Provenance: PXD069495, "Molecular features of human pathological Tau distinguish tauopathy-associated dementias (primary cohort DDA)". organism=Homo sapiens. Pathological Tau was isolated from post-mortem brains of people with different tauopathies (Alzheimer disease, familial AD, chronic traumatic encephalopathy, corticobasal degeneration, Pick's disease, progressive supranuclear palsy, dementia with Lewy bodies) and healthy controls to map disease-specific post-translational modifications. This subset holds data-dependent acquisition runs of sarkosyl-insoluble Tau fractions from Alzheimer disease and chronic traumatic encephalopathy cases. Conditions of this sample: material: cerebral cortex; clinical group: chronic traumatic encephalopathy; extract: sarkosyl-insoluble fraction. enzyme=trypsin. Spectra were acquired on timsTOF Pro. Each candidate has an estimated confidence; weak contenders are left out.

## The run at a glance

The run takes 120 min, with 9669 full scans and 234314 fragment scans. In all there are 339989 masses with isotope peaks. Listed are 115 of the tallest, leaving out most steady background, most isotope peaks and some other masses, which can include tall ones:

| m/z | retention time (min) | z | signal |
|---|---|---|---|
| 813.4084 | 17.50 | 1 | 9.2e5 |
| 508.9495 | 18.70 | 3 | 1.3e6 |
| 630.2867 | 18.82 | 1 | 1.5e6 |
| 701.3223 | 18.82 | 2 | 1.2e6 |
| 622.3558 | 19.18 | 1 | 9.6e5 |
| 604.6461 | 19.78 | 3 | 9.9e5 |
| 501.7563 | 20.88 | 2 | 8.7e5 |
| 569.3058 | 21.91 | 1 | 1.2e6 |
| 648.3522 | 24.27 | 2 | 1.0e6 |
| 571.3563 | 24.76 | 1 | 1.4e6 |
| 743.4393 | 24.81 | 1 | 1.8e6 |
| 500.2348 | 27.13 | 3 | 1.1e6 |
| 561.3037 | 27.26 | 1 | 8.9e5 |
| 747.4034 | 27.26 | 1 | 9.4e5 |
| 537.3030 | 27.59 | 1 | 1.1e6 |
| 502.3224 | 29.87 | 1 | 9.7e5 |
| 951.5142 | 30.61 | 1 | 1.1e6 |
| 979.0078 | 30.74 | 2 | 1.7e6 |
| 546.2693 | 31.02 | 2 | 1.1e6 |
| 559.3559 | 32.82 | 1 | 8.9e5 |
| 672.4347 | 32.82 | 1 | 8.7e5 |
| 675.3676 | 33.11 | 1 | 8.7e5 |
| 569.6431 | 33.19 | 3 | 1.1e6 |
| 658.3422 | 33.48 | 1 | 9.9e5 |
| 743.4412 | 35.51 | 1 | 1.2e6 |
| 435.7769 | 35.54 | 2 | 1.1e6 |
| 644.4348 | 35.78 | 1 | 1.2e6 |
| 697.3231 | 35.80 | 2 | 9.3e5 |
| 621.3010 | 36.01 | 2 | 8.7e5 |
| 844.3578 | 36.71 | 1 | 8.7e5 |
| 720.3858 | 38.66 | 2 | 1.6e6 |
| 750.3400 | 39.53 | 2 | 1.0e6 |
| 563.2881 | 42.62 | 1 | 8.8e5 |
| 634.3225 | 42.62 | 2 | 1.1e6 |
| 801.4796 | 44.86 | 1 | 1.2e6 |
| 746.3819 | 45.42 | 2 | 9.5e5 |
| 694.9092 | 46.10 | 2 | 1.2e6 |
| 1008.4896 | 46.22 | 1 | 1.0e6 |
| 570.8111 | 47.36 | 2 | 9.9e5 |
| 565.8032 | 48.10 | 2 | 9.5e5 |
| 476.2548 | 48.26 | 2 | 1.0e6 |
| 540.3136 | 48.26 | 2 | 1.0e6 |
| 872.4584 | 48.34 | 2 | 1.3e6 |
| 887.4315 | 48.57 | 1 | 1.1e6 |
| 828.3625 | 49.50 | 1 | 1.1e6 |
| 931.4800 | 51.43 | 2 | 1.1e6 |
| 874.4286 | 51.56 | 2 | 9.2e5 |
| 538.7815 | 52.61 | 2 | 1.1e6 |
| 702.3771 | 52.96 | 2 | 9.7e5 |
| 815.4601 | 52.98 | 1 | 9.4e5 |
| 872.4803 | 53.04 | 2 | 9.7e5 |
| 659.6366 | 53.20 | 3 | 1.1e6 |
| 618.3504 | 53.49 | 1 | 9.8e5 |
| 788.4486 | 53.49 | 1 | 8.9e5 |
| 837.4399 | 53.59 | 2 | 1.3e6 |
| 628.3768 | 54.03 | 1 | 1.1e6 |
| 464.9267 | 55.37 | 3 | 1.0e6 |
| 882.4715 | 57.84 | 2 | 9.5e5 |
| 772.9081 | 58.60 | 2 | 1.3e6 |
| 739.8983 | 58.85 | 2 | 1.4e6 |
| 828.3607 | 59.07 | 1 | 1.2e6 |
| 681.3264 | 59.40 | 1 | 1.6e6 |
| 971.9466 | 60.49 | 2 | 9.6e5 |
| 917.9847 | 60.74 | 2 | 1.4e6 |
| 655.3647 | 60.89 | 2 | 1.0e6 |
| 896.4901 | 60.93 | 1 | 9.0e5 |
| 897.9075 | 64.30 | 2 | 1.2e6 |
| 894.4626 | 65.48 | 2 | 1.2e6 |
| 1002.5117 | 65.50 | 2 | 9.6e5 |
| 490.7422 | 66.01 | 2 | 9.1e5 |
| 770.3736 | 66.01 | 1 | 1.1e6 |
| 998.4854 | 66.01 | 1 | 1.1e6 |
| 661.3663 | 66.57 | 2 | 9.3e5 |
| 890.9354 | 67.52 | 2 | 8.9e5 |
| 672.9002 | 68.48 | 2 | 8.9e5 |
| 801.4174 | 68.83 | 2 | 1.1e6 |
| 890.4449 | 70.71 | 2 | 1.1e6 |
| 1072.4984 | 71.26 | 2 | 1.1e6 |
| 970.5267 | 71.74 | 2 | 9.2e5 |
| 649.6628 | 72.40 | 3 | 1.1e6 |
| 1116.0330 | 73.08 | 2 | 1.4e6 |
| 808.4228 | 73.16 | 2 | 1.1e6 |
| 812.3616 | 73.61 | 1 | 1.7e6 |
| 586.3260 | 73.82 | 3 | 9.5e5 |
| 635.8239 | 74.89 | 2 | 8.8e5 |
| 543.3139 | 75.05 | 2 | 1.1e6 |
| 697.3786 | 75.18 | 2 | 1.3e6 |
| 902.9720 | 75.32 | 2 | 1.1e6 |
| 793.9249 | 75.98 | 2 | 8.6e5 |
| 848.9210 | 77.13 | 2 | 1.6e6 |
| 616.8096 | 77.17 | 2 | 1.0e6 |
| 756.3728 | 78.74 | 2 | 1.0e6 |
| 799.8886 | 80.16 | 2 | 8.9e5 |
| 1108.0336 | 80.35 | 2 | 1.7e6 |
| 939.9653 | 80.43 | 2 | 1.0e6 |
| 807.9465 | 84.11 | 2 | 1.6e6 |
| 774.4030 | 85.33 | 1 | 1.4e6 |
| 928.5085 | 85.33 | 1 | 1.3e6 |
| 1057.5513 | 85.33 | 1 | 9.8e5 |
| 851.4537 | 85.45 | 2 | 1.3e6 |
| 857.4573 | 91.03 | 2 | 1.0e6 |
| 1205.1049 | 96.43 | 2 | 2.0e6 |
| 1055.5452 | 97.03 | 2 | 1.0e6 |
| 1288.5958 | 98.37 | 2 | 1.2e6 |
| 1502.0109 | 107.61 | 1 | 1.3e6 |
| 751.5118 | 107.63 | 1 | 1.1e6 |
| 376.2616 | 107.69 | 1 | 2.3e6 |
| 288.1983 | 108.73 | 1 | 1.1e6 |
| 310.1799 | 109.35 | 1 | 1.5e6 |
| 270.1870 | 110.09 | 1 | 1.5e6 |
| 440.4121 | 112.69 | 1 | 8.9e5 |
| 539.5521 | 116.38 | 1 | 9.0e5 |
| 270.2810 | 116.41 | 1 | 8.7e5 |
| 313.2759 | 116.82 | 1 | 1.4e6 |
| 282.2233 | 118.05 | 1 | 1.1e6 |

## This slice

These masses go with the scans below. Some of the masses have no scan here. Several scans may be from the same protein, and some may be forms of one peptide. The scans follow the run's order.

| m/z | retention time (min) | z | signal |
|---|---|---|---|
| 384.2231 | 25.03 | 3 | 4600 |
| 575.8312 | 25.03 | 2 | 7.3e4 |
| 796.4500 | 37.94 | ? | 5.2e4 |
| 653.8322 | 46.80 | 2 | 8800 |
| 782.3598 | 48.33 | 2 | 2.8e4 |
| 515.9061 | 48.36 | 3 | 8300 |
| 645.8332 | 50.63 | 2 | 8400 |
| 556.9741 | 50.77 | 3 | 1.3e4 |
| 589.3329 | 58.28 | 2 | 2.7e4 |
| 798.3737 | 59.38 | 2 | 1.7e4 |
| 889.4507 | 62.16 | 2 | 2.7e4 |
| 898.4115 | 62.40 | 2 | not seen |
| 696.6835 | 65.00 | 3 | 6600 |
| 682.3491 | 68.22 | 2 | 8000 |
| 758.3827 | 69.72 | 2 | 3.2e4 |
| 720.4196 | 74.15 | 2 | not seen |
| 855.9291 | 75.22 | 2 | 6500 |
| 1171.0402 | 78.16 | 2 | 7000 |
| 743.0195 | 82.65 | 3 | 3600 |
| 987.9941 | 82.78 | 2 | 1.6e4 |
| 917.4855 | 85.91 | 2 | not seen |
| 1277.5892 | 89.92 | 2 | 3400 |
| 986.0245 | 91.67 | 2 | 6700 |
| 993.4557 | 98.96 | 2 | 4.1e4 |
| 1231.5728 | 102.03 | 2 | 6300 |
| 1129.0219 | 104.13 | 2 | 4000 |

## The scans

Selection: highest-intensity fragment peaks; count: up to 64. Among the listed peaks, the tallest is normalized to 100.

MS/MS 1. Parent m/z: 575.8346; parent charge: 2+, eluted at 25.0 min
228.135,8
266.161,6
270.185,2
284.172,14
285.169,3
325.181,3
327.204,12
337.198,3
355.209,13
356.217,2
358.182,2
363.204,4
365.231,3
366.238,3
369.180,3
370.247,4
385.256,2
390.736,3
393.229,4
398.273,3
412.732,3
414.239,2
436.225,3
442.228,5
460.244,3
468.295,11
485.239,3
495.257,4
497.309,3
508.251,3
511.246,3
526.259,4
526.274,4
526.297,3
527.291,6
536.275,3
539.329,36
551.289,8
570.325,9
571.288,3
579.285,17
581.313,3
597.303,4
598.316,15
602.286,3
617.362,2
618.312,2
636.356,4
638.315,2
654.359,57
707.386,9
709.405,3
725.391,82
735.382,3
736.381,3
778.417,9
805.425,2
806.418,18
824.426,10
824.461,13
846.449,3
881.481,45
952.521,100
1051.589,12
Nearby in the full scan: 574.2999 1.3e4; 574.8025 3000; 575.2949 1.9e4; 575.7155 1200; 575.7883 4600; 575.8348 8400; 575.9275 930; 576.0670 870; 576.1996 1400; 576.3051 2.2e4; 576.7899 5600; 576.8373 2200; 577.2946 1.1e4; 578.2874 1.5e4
Best candidate: ALGSLPSGLAHK 90%
Protein: Zinc finger protein 648 (ZNF648, Q5T619)
Marked peaks: 266.16 [y2-H2O], 284.17 [y2], 337.20 [y3-H2O], 355.21 [y3], 468.30 [y4], 539.33 [b6], 709.41 [y7]

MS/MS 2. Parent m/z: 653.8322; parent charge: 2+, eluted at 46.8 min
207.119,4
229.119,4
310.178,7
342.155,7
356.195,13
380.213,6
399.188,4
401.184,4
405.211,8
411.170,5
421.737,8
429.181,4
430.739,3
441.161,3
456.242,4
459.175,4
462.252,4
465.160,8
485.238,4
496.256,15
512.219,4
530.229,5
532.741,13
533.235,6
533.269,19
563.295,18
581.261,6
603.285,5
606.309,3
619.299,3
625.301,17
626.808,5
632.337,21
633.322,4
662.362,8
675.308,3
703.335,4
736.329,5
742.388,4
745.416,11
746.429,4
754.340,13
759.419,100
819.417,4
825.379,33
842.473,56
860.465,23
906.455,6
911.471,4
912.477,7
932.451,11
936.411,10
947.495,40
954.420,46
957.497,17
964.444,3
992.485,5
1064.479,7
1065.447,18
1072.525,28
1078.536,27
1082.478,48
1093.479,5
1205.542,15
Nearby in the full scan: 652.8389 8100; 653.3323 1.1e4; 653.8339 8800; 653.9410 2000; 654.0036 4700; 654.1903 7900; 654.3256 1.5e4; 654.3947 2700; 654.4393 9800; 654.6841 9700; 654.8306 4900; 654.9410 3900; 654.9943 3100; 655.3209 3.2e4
Best candidate: EVMSTPVTC(+71.04)LR 99%
Protein: H(+)/Cl(-) exchange transporter 7 (CLCN7, P51798)
Marked peaks: 229.12 [b2], 342.16 [b3-H2O], 380.21 [y6++], 421.74 [y7-H2O++], 429.18 [b4-H2O], 430.74 [y7++], 462.25 [y3], 530.23 [b5-H2O], 563.30 [y4], 662.36 [y5], 742.39 [y6-NH3], 759.42 [y6], 860.47 [y7], 947.50 [y8], 1078.54 [y9]

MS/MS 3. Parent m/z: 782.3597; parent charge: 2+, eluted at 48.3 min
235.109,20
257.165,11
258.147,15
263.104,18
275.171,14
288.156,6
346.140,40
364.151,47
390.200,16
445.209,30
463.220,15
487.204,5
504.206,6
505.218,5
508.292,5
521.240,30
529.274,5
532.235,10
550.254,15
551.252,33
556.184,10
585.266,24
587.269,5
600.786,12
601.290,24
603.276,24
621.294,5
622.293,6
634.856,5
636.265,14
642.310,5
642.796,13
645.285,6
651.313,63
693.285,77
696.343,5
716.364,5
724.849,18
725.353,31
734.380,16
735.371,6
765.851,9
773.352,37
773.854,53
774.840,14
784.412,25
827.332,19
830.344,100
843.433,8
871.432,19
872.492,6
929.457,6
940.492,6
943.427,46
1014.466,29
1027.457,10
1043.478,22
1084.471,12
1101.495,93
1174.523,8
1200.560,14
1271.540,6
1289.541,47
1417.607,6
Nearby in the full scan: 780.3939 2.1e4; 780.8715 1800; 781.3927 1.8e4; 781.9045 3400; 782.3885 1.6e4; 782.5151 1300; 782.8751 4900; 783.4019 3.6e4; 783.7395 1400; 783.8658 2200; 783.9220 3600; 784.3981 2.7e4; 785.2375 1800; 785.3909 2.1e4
Best candidate: DFTVSALHGDMDQK 99%
Protein: Eukaryotic initiation factor 4A-II (EIF4A2, Q14240)
Marked peaks: 235.11 [a2], 258.15 [y2-NH3], 263.10 [b2], 275.17 [y2], 288.16 [int TVS], 346.14 [b3-H2O], 364.15 [b3], 390.20 [y3], 445.21 [b4-H2O], 463.22 [b4], 504.21 [y4-NH3], 521.24 [y4], 532.24 [b5-H2O], 550.25 [b5], 551.25 [y10++], 600.79 [y11++], 603.28 [b6-H2O], 621.29 [b6], 636.27 [y5], 642.31 [y12-H2O++], 642.80 [y12-NH3++], 645.29 [b12++], 651.31 [y12++], 693.29 [y6], 716.36 [b7-H2O], 724.85 [y13++], 734.38 [b7], 773.35 [parent-H2O++], 773.85 [parent-NH3++], 830.34 [y7], 843.43 [a8], 871.43 [b8], 943.43 [y8], 1014.47 [y9], 1043.48 [b10], 1084.47 [y10-NH3], 1101.50 [y10], 1174.52 [b11], 1200.56 [y11], 1271.54 [b12-H2O], 1289.54 [b12], 1417.61 [b13]

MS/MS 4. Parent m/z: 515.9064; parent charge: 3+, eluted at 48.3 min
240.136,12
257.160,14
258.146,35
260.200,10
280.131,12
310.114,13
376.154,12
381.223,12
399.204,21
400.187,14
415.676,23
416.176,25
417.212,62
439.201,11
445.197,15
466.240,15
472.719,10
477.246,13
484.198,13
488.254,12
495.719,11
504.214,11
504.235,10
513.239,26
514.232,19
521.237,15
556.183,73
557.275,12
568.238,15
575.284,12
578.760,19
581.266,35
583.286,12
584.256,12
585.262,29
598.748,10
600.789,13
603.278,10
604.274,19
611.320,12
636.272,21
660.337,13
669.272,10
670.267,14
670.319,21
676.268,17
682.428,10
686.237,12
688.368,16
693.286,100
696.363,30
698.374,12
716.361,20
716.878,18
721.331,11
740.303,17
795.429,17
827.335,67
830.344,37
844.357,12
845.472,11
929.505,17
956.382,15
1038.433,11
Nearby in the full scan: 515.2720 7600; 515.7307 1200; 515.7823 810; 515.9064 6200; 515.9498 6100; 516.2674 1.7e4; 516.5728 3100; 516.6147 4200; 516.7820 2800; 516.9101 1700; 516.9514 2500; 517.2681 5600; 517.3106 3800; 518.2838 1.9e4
Against scan 3, this peptide measures about 18.01 Da lighter. Recurring here: scan 3's y4, y5, y6, y7 and y11++. Moved by the same mass: that scan's b6 to 603.28, b7 to 716.36.
Best candidate: DFT(-18.01)VSALHGDMDQK 50% or D(-18.01)FTVSALHGDMDQK 35%
The peaks do not settle the modification site.
Protein: Eukaryotic initiation factor 4A-II (EIF4A2, Q14240)
Marked peaks under the best match: 257.16 [y2-H2O], 258.15 [y2-NH3], 310.11 [int HGD], 415.68 [y7++], 416.18 [y7++ 13C], 417.21 [int FT(-18.01)VS], 504.21 [y4-NH3], 504.24 [b10-H2O++], 513.24 [b10++], 514.23 [b5-H2O], 521.24 [y4], 575.28 [a6], 578.76 [b11++], 585.26 [b6-H2O], 600.79 [y11++], 603.28 [b6], 636.27 [y5], 676.27 [y6-NH3], 688.37 [a7], 693.29 [y6], 716.36 [b7], 830.34 [y7]

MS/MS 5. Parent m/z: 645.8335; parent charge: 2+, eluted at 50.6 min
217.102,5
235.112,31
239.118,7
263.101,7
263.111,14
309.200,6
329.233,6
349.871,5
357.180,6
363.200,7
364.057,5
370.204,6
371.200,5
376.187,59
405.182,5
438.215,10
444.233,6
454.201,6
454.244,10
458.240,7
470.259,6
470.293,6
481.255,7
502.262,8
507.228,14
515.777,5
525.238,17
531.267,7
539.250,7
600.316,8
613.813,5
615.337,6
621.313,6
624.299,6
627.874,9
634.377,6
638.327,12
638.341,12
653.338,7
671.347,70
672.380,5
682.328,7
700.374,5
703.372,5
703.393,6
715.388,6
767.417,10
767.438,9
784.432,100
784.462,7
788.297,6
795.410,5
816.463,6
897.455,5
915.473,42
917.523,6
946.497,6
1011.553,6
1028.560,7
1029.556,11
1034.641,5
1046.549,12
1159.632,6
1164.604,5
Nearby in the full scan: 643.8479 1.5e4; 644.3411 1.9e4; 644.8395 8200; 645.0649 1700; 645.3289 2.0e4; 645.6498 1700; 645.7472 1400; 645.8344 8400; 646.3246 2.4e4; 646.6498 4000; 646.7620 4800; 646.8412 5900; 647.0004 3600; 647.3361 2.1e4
Best candidate: DFLMLAQTHSK 99%
Protein: Oxysterol-binding protein 1 (OSBP, P22059)
Marked peaks: 263.10 [b2], 371.20 [y3], 376.19 [b3], 454.24 [y4-H2O], 458.24 [y8++], 507.23 [b4], 600.32 [y5], 653.34 [y6-H2O], 671.35 [y6], 784.43 [y7], 897.46 [y8-H2O], 915.47 [y8], 1028.56 [y9]

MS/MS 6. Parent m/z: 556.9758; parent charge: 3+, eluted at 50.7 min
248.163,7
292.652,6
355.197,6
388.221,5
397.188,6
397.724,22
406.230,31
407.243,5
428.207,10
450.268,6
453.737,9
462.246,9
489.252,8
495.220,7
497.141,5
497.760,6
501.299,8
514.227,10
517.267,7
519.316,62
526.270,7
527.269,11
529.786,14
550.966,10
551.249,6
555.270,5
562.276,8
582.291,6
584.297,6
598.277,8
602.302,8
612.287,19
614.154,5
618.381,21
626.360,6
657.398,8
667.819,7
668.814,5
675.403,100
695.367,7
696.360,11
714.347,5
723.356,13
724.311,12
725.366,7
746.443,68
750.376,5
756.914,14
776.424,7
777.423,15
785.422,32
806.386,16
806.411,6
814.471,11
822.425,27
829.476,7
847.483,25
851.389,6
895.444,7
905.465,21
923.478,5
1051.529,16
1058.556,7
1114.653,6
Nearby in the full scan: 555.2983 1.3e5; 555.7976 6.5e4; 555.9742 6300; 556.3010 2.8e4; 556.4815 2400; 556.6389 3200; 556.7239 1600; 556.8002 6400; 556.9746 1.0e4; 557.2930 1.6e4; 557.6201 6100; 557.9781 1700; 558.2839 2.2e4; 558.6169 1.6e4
Best candidate: VGFNHGPLTAGVIGTTK 99%
Protein: Adenylate cyclase type 9 (ADCY9, O60503)
Marked peaks: 248.16 [y2], 388.22 [y4-H2O], 406.23 [y4], 462.25 [b9++], 489.25 [b10-NH3++], 497.76 [b10++], 501.30 [y5-H2O], 517.27 [b11-H2O++], 519.32 [y5], 526.27 [b11++], 550.97 [parent-H2O+++], 555.27 [b5], 584.30 [a6], 612.29 [b6], 618.38 [y6], 626.36 [y13++], 657.40 [y7-H2O], 675.40 [y7], 746.44 [y8], 756.91 [y15++], 776.42 [y16-H2O++], 785.42 [y16++], 822.43 [b8], 829.48 [y9-H2O], 847.48 [y9], 905.47 [b9-H2O], 923.48 [b9], 1051.53 [b11], 1114.65 [y12]

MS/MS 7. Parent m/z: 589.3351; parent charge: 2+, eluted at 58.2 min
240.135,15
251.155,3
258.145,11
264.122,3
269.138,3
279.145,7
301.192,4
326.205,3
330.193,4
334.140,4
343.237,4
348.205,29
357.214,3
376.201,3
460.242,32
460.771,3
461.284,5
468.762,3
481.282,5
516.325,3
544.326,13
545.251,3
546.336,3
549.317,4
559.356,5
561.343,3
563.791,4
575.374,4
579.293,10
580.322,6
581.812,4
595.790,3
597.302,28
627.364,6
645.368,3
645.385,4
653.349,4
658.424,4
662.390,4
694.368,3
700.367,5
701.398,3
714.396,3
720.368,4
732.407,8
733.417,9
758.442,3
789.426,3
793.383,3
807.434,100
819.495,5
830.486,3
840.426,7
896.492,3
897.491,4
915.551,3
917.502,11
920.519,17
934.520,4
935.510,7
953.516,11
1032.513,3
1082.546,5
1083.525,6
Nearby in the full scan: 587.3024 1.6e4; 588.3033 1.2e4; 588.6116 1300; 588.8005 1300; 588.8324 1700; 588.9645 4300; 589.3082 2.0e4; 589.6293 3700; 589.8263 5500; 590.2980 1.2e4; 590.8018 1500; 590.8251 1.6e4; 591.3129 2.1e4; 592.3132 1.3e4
Best candidate: GSLLPIHPVTSG 85%
Protein: Serine/threonine-protein phosphatase 2A activator (PTPA, Q15257)
Marked peaks: 240.14 [b3-H2O], 258.15 [b3], 264.12 [y3], 348.21 [int PIH], 460.24 [y5], 460.77 [y9++], 544.33 [int PIHPV], 579.29 [y6-H2O], 580.32 [parent-H2O++], 597.30 [y6], 789.43 [y8-H2O], 807.43 [y8], 920.52 [y9]

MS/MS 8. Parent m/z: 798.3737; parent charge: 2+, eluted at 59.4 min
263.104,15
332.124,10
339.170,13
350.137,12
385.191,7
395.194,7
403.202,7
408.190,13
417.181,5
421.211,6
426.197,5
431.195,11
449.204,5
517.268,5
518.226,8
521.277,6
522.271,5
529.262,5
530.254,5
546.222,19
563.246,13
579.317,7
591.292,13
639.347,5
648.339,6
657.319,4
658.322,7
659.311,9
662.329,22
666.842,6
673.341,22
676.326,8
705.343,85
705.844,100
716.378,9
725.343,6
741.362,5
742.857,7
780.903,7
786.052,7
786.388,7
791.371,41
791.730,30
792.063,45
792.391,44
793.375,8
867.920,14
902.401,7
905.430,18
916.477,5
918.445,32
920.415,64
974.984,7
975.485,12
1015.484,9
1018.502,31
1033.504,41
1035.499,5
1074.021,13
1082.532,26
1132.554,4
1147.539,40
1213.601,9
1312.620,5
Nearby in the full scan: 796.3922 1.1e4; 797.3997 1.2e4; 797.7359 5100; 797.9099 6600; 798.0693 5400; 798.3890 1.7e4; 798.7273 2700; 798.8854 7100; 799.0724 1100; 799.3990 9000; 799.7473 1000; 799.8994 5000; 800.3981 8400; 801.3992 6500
Best candidate: FDSVNLEEAC(+71.04)LER 99%
Protein: Adenylate cyclase type 9 (ADCY9, O60503)
Marked peaks: 263.10 [b2], 332.12 [b3-H2O], 350.14 [b3], 417.18 [int C(+71.04)LE], 421.21 [a4], 431.20 [b4-H2O], 449.20 [b4], 546.22 [b5-NH3], 563.25 [b5], 591.29 [y4], 648.34 [a6], 658.32 [b6-H2O], 662.33 [y5], 676.33 [b6], 791.37 [y6], 902.40 [y7-H2O], 920.42 [y7], 1015.48 [y8-H2O], 1033.50 [y8], 1147.54 [y9]

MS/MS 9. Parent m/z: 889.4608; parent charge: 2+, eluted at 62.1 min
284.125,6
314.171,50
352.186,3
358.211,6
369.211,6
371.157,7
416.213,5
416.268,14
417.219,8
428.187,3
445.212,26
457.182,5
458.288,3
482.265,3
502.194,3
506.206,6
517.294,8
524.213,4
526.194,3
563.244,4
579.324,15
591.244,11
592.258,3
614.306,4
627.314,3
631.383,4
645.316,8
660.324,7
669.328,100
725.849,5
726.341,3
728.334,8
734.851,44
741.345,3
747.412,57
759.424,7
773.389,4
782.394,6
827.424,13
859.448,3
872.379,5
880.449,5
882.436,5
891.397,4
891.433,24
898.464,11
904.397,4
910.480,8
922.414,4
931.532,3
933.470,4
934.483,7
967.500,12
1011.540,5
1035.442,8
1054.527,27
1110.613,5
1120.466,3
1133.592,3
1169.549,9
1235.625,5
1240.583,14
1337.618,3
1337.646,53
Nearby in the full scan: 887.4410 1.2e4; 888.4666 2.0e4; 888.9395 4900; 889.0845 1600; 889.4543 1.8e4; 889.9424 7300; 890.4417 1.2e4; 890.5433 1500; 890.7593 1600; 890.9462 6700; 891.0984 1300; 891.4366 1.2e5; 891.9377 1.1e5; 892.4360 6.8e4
Best candidate: LTNSQTSLC(+71.04)EILQEK 90%
Protein: Adenylate cyclase type 9 (ADCY9, O60503)
Marked peaks: 416.21 [b4], 517.29 [y4], 627.31 [b6-H2O], 645.32 [b6], 759.42 [y6], 773.39 [y13-H2O++], 782.39 [y13++], 827.42 [b8-H2O], 880.45 [parent-H2O++], 933.47 [y7], 1133.59 [y9]

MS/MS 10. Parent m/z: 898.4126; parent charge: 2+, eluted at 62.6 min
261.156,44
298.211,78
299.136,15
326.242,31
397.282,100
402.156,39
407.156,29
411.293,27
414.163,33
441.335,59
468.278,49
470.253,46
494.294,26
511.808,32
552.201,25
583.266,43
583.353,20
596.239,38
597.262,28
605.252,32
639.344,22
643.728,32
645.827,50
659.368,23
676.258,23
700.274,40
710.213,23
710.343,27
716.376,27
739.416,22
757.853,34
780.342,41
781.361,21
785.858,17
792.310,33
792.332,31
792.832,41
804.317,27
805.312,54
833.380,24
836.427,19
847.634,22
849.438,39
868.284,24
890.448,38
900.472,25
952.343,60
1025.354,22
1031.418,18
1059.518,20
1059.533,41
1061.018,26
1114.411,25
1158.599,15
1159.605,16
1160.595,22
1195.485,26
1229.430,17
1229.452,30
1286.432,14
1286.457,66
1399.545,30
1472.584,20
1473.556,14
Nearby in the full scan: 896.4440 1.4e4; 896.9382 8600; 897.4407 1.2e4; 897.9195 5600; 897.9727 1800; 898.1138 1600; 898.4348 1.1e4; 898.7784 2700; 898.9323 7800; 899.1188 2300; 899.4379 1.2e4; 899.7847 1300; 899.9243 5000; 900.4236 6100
Best candidate: VILALGDYM(+15.99)GATC(+71.04)HAC(+71.04) 99%
Protein: Eukaryotic initiation factor 4A-II (EIF4A2, Q14240)
Marked peaks: 298.21 [int ILA], 326.24 [b3], 397.28 [b4], 411.29 [int ILAL], 643.73 [y11++], 676.26 [y5], 700.27 [y12++], 757.85 [b14-H2O++], 792.33 [y14++], 792.83 [y14++ 13C], 804.32 [y7], 1114.41 [y9], 1229.43 [y10], 1286.46 [y11], 1399.55 [y12]

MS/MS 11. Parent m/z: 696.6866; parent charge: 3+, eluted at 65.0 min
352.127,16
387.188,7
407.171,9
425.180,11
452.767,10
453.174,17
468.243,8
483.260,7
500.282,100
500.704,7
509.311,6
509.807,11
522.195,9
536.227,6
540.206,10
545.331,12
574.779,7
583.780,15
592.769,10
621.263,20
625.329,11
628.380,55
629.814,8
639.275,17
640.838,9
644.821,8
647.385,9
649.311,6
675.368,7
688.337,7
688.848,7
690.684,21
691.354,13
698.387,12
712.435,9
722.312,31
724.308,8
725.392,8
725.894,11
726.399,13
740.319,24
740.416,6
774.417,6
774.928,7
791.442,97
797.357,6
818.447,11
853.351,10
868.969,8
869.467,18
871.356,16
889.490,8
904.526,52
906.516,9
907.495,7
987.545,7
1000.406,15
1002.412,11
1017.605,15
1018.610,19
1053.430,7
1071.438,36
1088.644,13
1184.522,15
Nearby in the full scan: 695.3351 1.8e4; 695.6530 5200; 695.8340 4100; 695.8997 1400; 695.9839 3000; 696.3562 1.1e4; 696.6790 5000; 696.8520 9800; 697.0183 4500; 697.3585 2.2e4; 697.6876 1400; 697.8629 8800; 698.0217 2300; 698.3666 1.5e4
Best candidate: not identified

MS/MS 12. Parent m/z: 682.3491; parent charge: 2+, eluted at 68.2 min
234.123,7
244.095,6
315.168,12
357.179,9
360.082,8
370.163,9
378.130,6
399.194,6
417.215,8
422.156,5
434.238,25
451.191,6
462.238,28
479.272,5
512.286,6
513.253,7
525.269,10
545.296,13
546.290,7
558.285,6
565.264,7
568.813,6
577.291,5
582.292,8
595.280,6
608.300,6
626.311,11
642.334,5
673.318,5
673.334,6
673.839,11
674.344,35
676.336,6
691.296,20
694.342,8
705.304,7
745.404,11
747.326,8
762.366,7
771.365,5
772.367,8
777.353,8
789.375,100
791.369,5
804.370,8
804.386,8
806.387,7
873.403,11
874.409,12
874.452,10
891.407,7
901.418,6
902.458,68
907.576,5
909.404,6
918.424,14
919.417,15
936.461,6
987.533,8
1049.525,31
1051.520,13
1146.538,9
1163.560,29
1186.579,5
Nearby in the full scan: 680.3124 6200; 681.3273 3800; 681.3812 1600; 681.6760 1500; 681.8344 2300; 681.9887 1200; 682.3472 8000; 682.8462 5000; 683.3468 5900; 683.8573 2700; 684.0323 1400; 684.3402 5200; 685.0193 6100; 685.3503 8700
Best candidate: SLNFLDQELER 99%
Protein: Adenylate cyclase type 9 (ADCY9, O60503)
Marked peaks: 244.10 [int DQ], 315.17 [b3], 357.18 [int LDQ], 434.24 [a4], 462.24 [b4], 525.27 [y8++], 546.29 [y4], 558.29 [b5-NH3], 582.29 [y9++], 673.32 [b6-NH3], 673.33 [parent-H2O++], 673.84 [parent-NH3++], 674.34 [y5], 771.37 [y6-H2O], 789.38 [y6], 902.46 [y7], 1049.53 [y8], 1146.54 [y9-NH3], 1163.56 [y9]

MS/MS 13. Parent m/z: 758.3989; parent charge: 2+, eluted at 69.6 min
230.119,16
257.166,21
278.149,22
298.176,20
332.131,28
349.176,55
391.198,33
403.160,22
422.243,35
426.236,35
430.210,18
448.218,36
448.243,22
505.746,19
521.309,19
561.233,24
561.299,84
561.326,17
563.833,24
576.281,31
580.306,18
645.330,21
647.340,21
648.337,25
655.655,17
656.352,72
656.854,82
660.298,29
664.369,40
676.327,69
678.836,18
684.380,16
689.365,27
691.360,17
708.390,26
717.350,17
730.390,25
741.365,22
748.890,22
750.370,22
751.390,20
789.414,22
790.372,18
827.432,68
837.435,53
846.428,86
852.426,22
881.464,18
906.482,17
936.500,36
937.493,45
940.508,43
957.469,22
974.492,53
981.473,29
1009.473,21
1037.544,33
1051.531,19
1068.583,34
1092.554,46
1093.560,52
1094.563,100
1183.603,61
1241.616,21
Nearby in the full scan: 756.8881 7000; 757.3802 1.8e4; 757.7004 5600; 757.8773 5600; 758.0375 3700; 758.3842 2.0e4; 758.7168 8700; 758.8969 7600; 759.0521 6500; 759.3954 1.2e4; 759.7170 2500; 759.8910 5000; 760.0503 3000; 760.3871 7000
Best candidate: GFKDQIYEIFQK 99%
Protein: Eukaryotic initiation factor 4A-II (EIF4A2, Q14240)
Marked peaks: 391.20 [int FKD], 422.24 [y3], 430.21 [b4-H2O], 448.22 [b4], 576.28 [b5], 647.34 [y5-NH3], 656.35 [y10++], 656.85 [y10++ 13C], 664.37 [y5], 689.37 [b6], 827.43 [y6], 852.43 [b7], 940.51 [y7], 981.47 [b8], 1051.53 [y8-NH3], 1068.58 [y8], 1094.56 [b9], 1183.60 [y9], 1241.62 [b10]

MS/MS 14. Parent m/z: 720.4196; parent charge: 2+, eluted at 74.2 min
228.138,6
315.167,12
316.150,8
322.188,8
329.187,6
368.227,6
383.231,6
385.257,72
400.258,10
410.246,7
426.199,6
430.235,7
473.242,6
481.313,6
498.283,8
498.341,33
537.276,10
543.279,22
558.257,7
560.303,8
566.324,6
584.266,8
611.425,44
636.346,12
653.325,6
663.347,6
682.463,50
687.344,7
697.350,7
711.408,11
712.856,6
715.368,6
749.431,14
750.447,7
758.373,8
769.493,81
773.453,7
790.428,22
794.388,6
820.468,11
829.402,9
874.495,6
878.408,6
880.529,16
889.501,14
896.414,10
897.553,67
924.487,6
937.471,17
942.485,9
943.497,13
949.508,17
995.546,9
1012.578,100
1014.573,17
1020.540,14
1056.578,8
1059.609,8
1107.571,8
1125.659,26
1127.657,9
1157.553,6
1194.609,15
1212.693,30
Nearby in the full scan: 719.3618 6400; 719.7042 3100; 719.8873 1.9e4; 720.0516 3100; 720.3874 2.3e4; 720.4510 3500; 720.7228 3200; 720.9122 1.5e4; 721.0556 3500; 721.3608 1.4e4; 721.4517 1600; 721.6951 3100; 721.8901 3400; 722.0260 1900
Best candidate: AGVSLDQSALLPLR 99%
Protein: Adenylate cyclase type 9 (ADCY9, O60503)
Marked peaks: 228.14 [b3], 315.17 [b4], 316.15 [int SLD], 368.23 [y3-NH3], 385.26 [y3], 410.25 [b5-H2O], 481.31 [y4-NH3], 498.28 [y9-NH3++], 498.34 [y4], 543.28 [b6], 611.43 [y5], 653.33 [b7-H2O], 682.46 [y6], 711.41 [parent-H2O++], 758.37 [b8], 769.49 [y7], 829.40 [b9], 880.53 [y8-NH3], 897.55 [y8], 924.49 [b10-H2O], 942.49 [b10], 995.55 [y9-NH3], 1012.58 [y9], 1125.66 [y10], 1212.69 [y11]

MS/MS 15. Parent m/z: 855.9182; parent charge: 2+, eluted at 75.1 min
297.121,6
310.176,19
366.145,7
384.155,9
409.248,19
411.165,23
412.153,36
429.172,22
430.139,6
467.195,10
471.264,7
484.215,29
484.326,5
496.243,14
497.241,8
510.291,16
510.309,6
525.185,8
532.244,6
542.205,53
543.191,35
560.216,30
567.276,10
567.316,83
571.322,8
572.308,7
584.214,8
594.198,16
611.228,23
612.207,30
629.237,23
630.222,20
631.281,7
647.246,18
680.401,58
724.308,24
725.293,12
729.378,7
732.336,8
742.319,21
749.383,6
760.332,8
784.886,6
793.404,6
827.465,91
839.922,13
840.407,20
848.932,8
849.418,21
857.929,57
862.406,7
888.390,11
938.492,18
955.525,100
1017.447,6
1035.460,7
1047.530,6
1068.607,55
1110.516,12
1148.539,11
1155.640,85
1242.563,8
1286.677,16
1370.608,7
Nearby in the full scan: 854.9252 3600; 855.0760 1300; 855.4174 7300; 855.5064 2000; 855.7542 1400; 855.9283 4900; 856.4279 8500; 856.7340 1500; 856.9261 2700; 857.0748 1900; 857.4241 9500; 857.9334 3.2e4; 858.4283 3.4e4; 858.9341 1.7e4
Best candidate: NLLEMTFEC(+71.04)QNLGK 60%
Protein: DENN domain-containing protein 5B (DENND5B, Q6ZUT9), if the peptide is right
Marked peaks: 496.24 [y8-H2O++], 849.42 [b7], 862.41 [y7], 1110.52 [y9], 1370.61 [y11]

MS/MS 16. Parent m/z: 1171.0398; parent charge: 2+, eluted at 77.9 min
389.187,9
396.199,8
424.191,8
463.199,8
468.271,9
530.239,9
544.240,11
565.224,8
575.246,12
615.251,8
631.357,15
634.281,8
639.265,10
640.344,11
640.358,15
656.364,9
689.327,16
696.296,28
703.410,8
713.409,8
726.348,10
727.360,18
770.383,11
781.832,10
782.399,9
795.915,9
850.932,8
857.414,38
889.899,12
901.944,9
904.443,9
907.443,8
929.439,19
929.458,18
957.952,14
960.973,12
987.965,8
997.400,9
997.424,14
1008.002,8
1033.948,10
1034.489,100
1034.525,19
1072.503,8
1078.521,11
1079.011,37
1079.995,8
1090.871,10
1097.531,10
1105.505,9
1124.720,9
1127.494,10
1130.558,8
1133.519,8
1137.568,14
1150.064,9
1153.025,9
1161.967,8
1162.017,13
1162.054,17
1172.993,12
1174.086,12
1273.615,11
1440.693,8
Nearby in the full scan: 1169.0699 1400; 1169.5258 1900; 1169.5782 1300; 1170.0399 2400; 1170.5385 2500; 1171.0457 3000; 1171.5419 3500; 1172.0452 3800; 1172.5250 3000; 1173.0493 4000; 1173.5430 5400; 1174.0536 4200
Best candidate: DASPGGPGGPGFASTDISMYTLSR 90%
Protein: Voltage-dependent calcium channel gamma-8 subunit (CACNG8, Q8WXS5)
Marked peaks: 639.27 [b8], 696.30 [b9], 770.38 [y6], 857.41 [y7], 997.42 [b12], 1034.49 [y21++], 1162.05 [parent-H2O++], 1273.62 [y11]

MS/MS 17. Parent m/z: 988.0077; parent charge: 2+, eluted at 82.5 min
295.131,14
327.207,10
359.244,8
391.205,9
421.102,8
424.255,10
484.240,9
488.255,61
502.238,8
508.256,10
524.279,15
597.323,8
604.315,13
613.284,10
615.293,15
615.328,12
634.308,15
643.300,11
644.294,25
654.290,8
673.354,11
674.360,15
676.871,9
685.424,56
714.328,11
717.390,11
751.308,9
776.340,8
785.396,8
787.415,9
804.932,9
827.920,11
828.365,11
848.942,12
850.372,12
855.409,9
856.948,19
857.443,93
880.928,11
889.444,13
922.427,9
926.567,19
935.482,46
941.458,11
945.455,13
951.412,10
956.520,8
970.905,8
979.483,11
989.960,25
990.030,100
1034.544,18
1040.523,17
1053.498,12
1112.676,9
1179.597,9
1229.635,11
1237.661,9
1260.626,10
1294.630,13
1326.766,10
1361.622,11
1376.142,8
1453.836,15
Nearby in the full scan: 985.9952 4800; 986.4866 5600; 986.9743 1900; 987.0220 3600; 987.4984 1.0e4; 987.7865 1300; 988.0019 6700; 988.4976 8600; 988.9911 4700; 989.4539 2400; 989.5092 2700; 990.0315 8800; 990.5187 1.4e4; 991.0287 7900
Best candidate: SPTDEIANLVPSVQYVDK 90%
Protein: Adenylate cyclase type 9 (ADCY9, O60503)
Marked peaks: 524.28 [y4], 634.31 [y5-H2O], 643.30 [b6], 714.33 [b7], 828.37 [b8], 935.48 [y8], 941.46 [b9], 979.48 [parent-NH3++], 1034.54 [y9], 1040.52 [b10]

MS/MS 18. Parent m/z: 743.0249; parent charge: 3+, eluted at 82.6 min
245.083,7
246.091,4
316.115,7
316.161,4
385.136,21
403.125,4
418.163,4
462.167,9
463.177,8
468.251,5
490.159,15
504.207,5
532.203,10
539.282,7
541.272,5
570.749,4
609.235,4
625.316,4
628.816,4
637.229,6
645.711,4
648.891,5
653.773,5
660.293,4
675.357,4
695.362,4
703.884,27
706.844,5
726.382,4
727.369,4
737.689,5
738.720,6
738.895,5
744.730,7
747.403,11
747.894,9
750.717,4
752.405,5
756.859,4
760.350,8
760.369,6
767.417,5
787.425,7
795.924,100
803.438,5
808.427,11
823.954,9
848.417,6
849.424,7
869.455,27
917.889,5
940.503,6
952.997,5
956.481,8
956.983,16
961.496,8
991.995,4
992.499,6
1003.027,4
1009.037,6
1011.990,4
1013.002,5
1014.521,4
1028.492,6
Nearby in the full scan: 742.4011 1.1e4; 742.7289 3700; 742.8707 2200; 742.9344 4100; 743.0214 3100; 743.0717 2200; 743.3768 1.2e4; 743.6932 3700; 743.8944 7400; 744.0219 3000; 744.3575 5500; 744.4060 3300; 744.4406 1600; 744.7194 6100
Best candidate: DEAC(+71.04)FPSPGAGALHWELLSR 90%
Protein: Adenylate cyclase type 9 (ADCY9, O60503)
Marked peaks: 246.09 [int AC(+71.04)], 316.12 [b3], 462.17 [a4], 490.16 [b4], 609.24 [a5], 637.23 [b5], 695.36 [y13-NH3++], 703.88 [y13++], 738.90 [y14-NH3++], 747.40 [y14++], 795.92 [y15++], 803.44 [y6], 869.46 [y16++], 940.50 [y7], 956.48 [y17++], 956.98 [y17++ 13C], 992.00 [y18++], 992.50 [y18++ 13C]

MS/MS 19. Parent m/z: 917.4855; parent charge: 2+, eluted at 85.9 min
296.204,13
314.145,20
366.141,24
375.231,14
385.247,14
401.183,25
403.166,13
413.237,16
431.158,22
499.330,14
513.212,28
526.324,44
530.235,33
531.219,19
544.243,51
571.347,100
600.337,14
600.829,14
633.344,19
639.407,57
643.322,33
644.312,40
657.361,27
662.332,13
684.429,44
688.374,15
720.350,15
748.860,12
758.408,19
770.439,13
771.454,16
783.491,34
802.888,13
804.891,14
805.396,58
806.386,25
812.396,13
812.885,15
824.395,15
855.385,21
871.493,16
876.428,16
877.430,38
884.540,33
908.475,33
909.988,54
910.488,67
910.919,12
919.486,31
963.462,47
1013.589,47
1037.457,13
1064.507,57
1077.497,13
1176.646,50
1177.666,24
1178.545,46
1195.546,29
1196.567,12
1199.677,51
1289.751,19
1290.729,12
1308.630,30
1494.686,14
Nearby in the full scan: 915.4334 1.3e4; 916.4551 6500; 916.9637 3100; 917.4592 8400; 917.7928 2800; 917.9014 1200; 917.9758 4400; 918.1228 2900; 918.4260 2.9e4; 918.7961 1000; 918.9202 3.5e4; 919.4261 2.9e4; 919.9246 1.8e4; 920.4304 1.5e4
Best candidate: ILIGELMTSASDEDLVK 90%
Protein: DENN domain-containing protein 5B (DENND5B, Q6ZUT9)
Marked peaks: 413.24 [int LIGE], 526.32 [b5], 639.41 [b6], 770.44 [b7], 805.40 [y7], 871.49 [b8], 876.43 [y8], 908.48 [parent-H2O++], 963.46 [y9], 1064.51 [y10], 1195.55 [y11], 1308.63 [y12], 1494.69 [y14]

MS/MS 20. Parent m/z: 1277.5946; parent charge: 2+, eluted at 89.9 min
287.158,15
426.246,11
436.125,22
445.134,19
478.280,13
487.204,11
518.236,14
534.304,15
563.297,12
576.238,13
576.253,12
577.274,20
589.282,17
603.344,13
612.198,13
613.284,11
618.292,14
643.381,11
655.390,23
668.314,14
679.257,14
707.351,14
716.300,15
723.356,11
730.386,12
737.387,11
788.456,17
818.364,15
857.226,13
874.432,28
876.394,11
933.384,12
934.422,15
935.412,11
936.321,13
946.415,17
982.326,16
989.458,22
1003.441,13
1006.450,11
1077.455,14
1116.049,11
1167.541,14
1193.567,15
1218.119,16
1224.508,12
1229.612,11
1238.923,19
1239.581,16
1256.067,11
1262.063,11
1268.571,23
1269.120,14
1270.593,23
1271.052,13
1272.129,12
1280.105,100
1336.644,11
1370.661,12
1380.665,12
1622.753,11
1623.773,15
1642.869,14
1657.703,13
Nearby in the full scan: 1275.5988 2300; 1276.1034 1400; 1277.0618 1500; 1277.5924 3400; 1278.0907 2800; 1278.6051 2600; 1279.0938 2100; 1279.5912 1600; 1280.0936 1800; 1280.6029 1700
Best candidate: C(+71.04)SC(+71.04)AEALLSGFEVIDGSQVSSGPR 60%
Protein: Adenylate cyclase type 9 (ADCY9, O60503), if the peptide is right
Marked peaks: 436.13 [b3], 730.39 [y7], 874.43 [y9], 989.46 [y10], 1077.46 [b10], 1224.51 [b11], 1268.57 [parent-H2O++]

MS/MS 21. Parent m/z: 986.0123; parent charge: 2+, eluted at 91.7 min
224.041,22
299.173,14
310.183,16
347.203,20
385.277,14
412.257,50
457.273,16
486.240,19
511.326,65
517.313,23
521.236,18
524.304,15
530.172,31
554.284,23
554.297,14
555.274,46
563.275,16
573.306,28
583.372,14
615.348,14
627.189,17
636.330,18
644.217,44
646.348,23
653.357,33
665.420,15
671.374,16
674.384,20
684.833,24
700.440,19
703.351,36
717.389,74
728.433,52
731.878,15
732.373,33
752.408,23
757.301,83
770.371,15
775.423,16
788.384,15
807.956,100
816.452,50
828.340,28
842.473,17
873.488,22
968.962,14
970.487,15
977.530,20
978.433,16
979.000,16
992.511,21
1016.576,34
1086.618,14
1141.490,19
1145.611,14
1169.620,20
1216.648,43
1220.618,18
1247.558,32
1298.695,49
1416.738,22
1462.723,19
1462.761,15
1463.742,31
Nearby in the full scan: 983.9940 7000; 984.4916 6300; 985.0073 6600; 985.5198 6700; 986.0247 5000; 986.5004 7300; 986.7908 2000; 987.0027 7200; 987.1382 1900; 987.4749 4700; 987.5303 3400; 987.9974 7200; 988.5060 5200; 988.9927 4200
Best candidate: TPLDQPVDIGTSLIQDMK 60%
Protein: Leucine-zipper-like transcriptional regulator 1 (LZTR1, Q8N653), if the peptide is right
Marked peaks: 521.24 [y4], 555.27 [b5], 992.51 [y9], 1220.62 [y11], 1416.74 [y13]

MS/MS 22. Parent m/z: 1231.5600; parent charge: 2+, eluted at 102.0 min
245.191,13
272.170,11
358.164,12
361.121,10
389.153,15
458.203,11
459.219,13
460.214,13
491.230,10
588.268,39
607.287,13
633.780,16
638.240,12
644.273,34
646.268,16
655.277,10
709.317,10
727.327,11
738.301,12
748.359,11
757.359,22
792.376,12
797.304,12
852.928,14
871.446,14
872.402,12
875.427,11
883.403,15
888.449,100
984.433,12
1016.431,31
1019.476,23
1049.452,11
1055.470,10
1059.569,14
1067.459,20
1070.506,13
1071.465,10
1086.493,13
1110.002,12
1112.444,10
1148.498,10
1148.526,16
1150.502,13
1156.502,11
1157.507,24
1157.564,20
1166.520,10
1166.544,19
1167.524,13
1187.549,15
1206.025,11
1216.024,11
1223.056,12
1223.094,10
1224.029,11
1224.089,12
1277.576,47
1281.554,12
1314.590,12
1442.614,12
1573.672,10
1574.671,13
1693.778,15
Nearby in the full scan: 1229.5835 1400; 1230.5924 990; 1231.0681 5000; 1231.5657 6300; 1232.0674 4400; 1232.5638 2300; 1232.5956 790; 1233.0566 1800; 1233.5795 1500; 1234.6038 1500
Best candidate: DIETFYNTTVEEMPM(+15.99)NVADLI with an M+1 precursor 75%
Protein: Eukaryotic initiation factor 4A-II (EIF4A2, Q14240), if the peptide is right
Marked peaks: 358.16 [b3], 588.27 [b5-H2O], 644.27 [int PM(+15.99)NVAD], 888.45 [y8], 984.43 [b8], 1019.48 [y9], 1067.46 [b9-H2O], 1148.53 [y10], 1166.54 [b10-H2O], 1167.52 [b10-NH3], 1277.58 [y11], 1442.61 [b12], 1573.67 [b13], 1574.67 [b13 13C]

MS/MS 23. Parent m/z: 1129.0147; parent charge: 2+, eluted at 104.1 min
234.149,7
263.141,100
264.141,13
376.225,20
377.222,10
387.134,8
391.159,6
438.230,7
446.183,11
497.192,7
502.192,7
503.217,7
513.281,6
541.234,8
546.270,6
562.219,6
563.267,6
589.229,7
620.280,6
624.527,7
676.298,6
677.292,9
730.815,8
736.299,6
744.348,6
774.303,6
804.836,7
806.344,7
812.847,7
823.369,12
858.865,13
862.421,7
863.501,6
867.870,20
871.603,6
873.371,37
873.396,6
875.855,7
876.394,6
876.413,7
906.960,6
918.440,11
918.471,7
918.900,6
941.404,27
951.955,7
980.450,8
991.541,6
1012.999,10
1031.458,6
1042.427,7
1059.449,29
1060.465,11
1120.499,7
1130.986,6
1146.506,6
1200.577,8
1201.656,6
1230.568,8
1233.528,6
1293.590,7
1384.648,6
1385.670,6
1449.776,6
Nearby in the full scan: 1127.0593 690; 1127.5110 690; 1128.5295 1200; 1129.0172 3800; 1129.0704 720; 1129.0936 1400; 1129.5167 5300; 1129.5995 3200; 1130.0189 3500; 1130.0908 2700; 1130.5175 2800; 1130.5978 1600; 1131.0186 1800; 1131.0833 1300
Best candidate: M(+15.99)EPAGSQGVWGLDDFQFLPF 75% or MEP(+15.99)AGSQGVWGLDDFQFLPF 15%
The peaks do not settle the modification site.
Protein: Serine/threonine-protein phosphatase 2A activator (PTPA, Q15257)
Marked peaks under the best match: 263.14 [y2], 376.23 [y3], 391.16 [int DFQ], 502.19 [b5], 589.23 [b6], 774.30 [b8], 873.37 [b9], 1031.46 [a10], 1042.43 [b10-NH3], 1059.45 [b10], 1120.50 [parent-NH3++], 1384.65 [y11]

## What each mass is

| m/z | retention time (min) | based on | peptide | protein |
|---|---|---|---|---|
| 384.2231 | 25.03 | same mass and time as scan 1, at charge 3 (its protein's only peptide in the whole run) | ALGSLPSGLAHK | ZNF648 (rests on one peptide) |
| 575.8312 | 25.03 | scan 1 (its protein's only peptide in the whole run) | ALGSLPSGLAHK | ZNF648 (rests on one peptide) |
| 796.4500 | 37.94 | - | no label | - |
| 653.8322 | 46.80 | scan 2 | EVMSTPVTC(+71.04)LR | CLCN7 |
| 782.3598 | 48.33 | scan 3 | DFTVSALHGDMDQK | EIF4A2 |
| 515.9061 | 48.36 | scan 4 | DFT(-18.01)VSALHGDMDQK (site uncertain) | EIF4A2 |
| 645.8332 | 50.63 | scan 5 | DFLMLAQTHSK | OSBP |
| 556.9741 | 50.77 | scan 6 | VGFNHGPLTAGVIGTTK | ADCY9 |
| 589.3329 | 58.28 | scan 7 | GSLLPIHPVTSG | PTPA |
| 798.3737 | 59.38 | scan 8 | FDSVNLEEAC(+71.04)LER | ADCY9 |
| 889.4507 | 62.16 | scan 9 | LTNSQTSLC(+71.04)EILQEK | ADCY9 |
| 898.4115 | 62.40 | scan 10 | VILALGDYM(+15.99)GATC(+71.04)HAC(+71.04) | EIF4A2 |
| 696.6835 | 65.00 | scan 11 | no label | - |
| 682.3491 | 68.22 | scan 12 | SLNFLDQELER | ADCY9 |
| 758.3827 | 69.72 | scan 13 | GFKDQIYEIFQK | EIF4A2 |
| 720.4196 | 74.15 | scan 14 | AGVSLDQSALLPLR | ADCY9 |
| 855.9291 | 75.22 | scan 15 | NLLEMTFEC(+71.04)QNLGK (uncertain) | DENND5B, if the peptide is right |
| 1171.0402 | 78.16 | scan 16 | DASPGGPGGPGFASTDISMYTLSR | CACNG8 |
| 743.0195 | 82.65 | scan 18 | DEAC(+71.04)FPSPGAGALHWELLSR | ADCY9 |
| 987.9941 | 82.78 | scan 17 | SPTDEIANLVPSVQYVDK | ADCY9 |
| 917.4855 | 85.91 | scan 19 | ILIGELMTSASDEDLVK | DENND5B |
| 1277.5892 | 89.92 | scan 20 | C(+71.04)SC(+71.04)AEALLSGFEVIDGSQVSSGPR (uncertain) | ADCY9, if the peptide is right |
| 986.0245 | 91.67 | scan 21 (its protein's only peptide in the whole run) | TPLDQPVDIGTSLIQDMK (uncertain) | LZTR1, if the peptide is right (rests on one peptide) |
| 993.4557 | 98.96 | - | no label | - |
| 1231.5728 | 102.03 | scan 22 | DIETFYNTTVEEMPM(+15.99)NVADLI with an M+1 precursor (uncertain) | EIF4A2, if the peptide is right |
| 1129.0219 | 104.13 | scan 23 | M(+15.99)EPAGSQGVWGLDDFQFLPF (site uncertain) | PTPA |

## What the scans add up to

- Scans 3, 4, 10 and 13: 3 peptides of Eukaryotic initiation factor 4A-II (EIF4A2, Q14240). These scans cover residues 120-135, 192-203 and 297-310 of its 407 residues. Scan 22 may belong here too.
- Scans 6, 8, 9, 12, 14, 17 and 18: 7 peptides of Adenylate cyclase type 9 (ADCY9, O60503). These scans cover residues 95-107, 265-284, 685-699, 703-716, 751-761, 1165-1181 and 1273-1290 of its 1353 residues. Scan 20 may belong here too.
- Scans 7 and 23: 2 peptides of Serine/threonine-protein phosphatase 2A activator (PTPA, Q15257). These scans cover residues 236-255 and 347-358 of its 358 residues.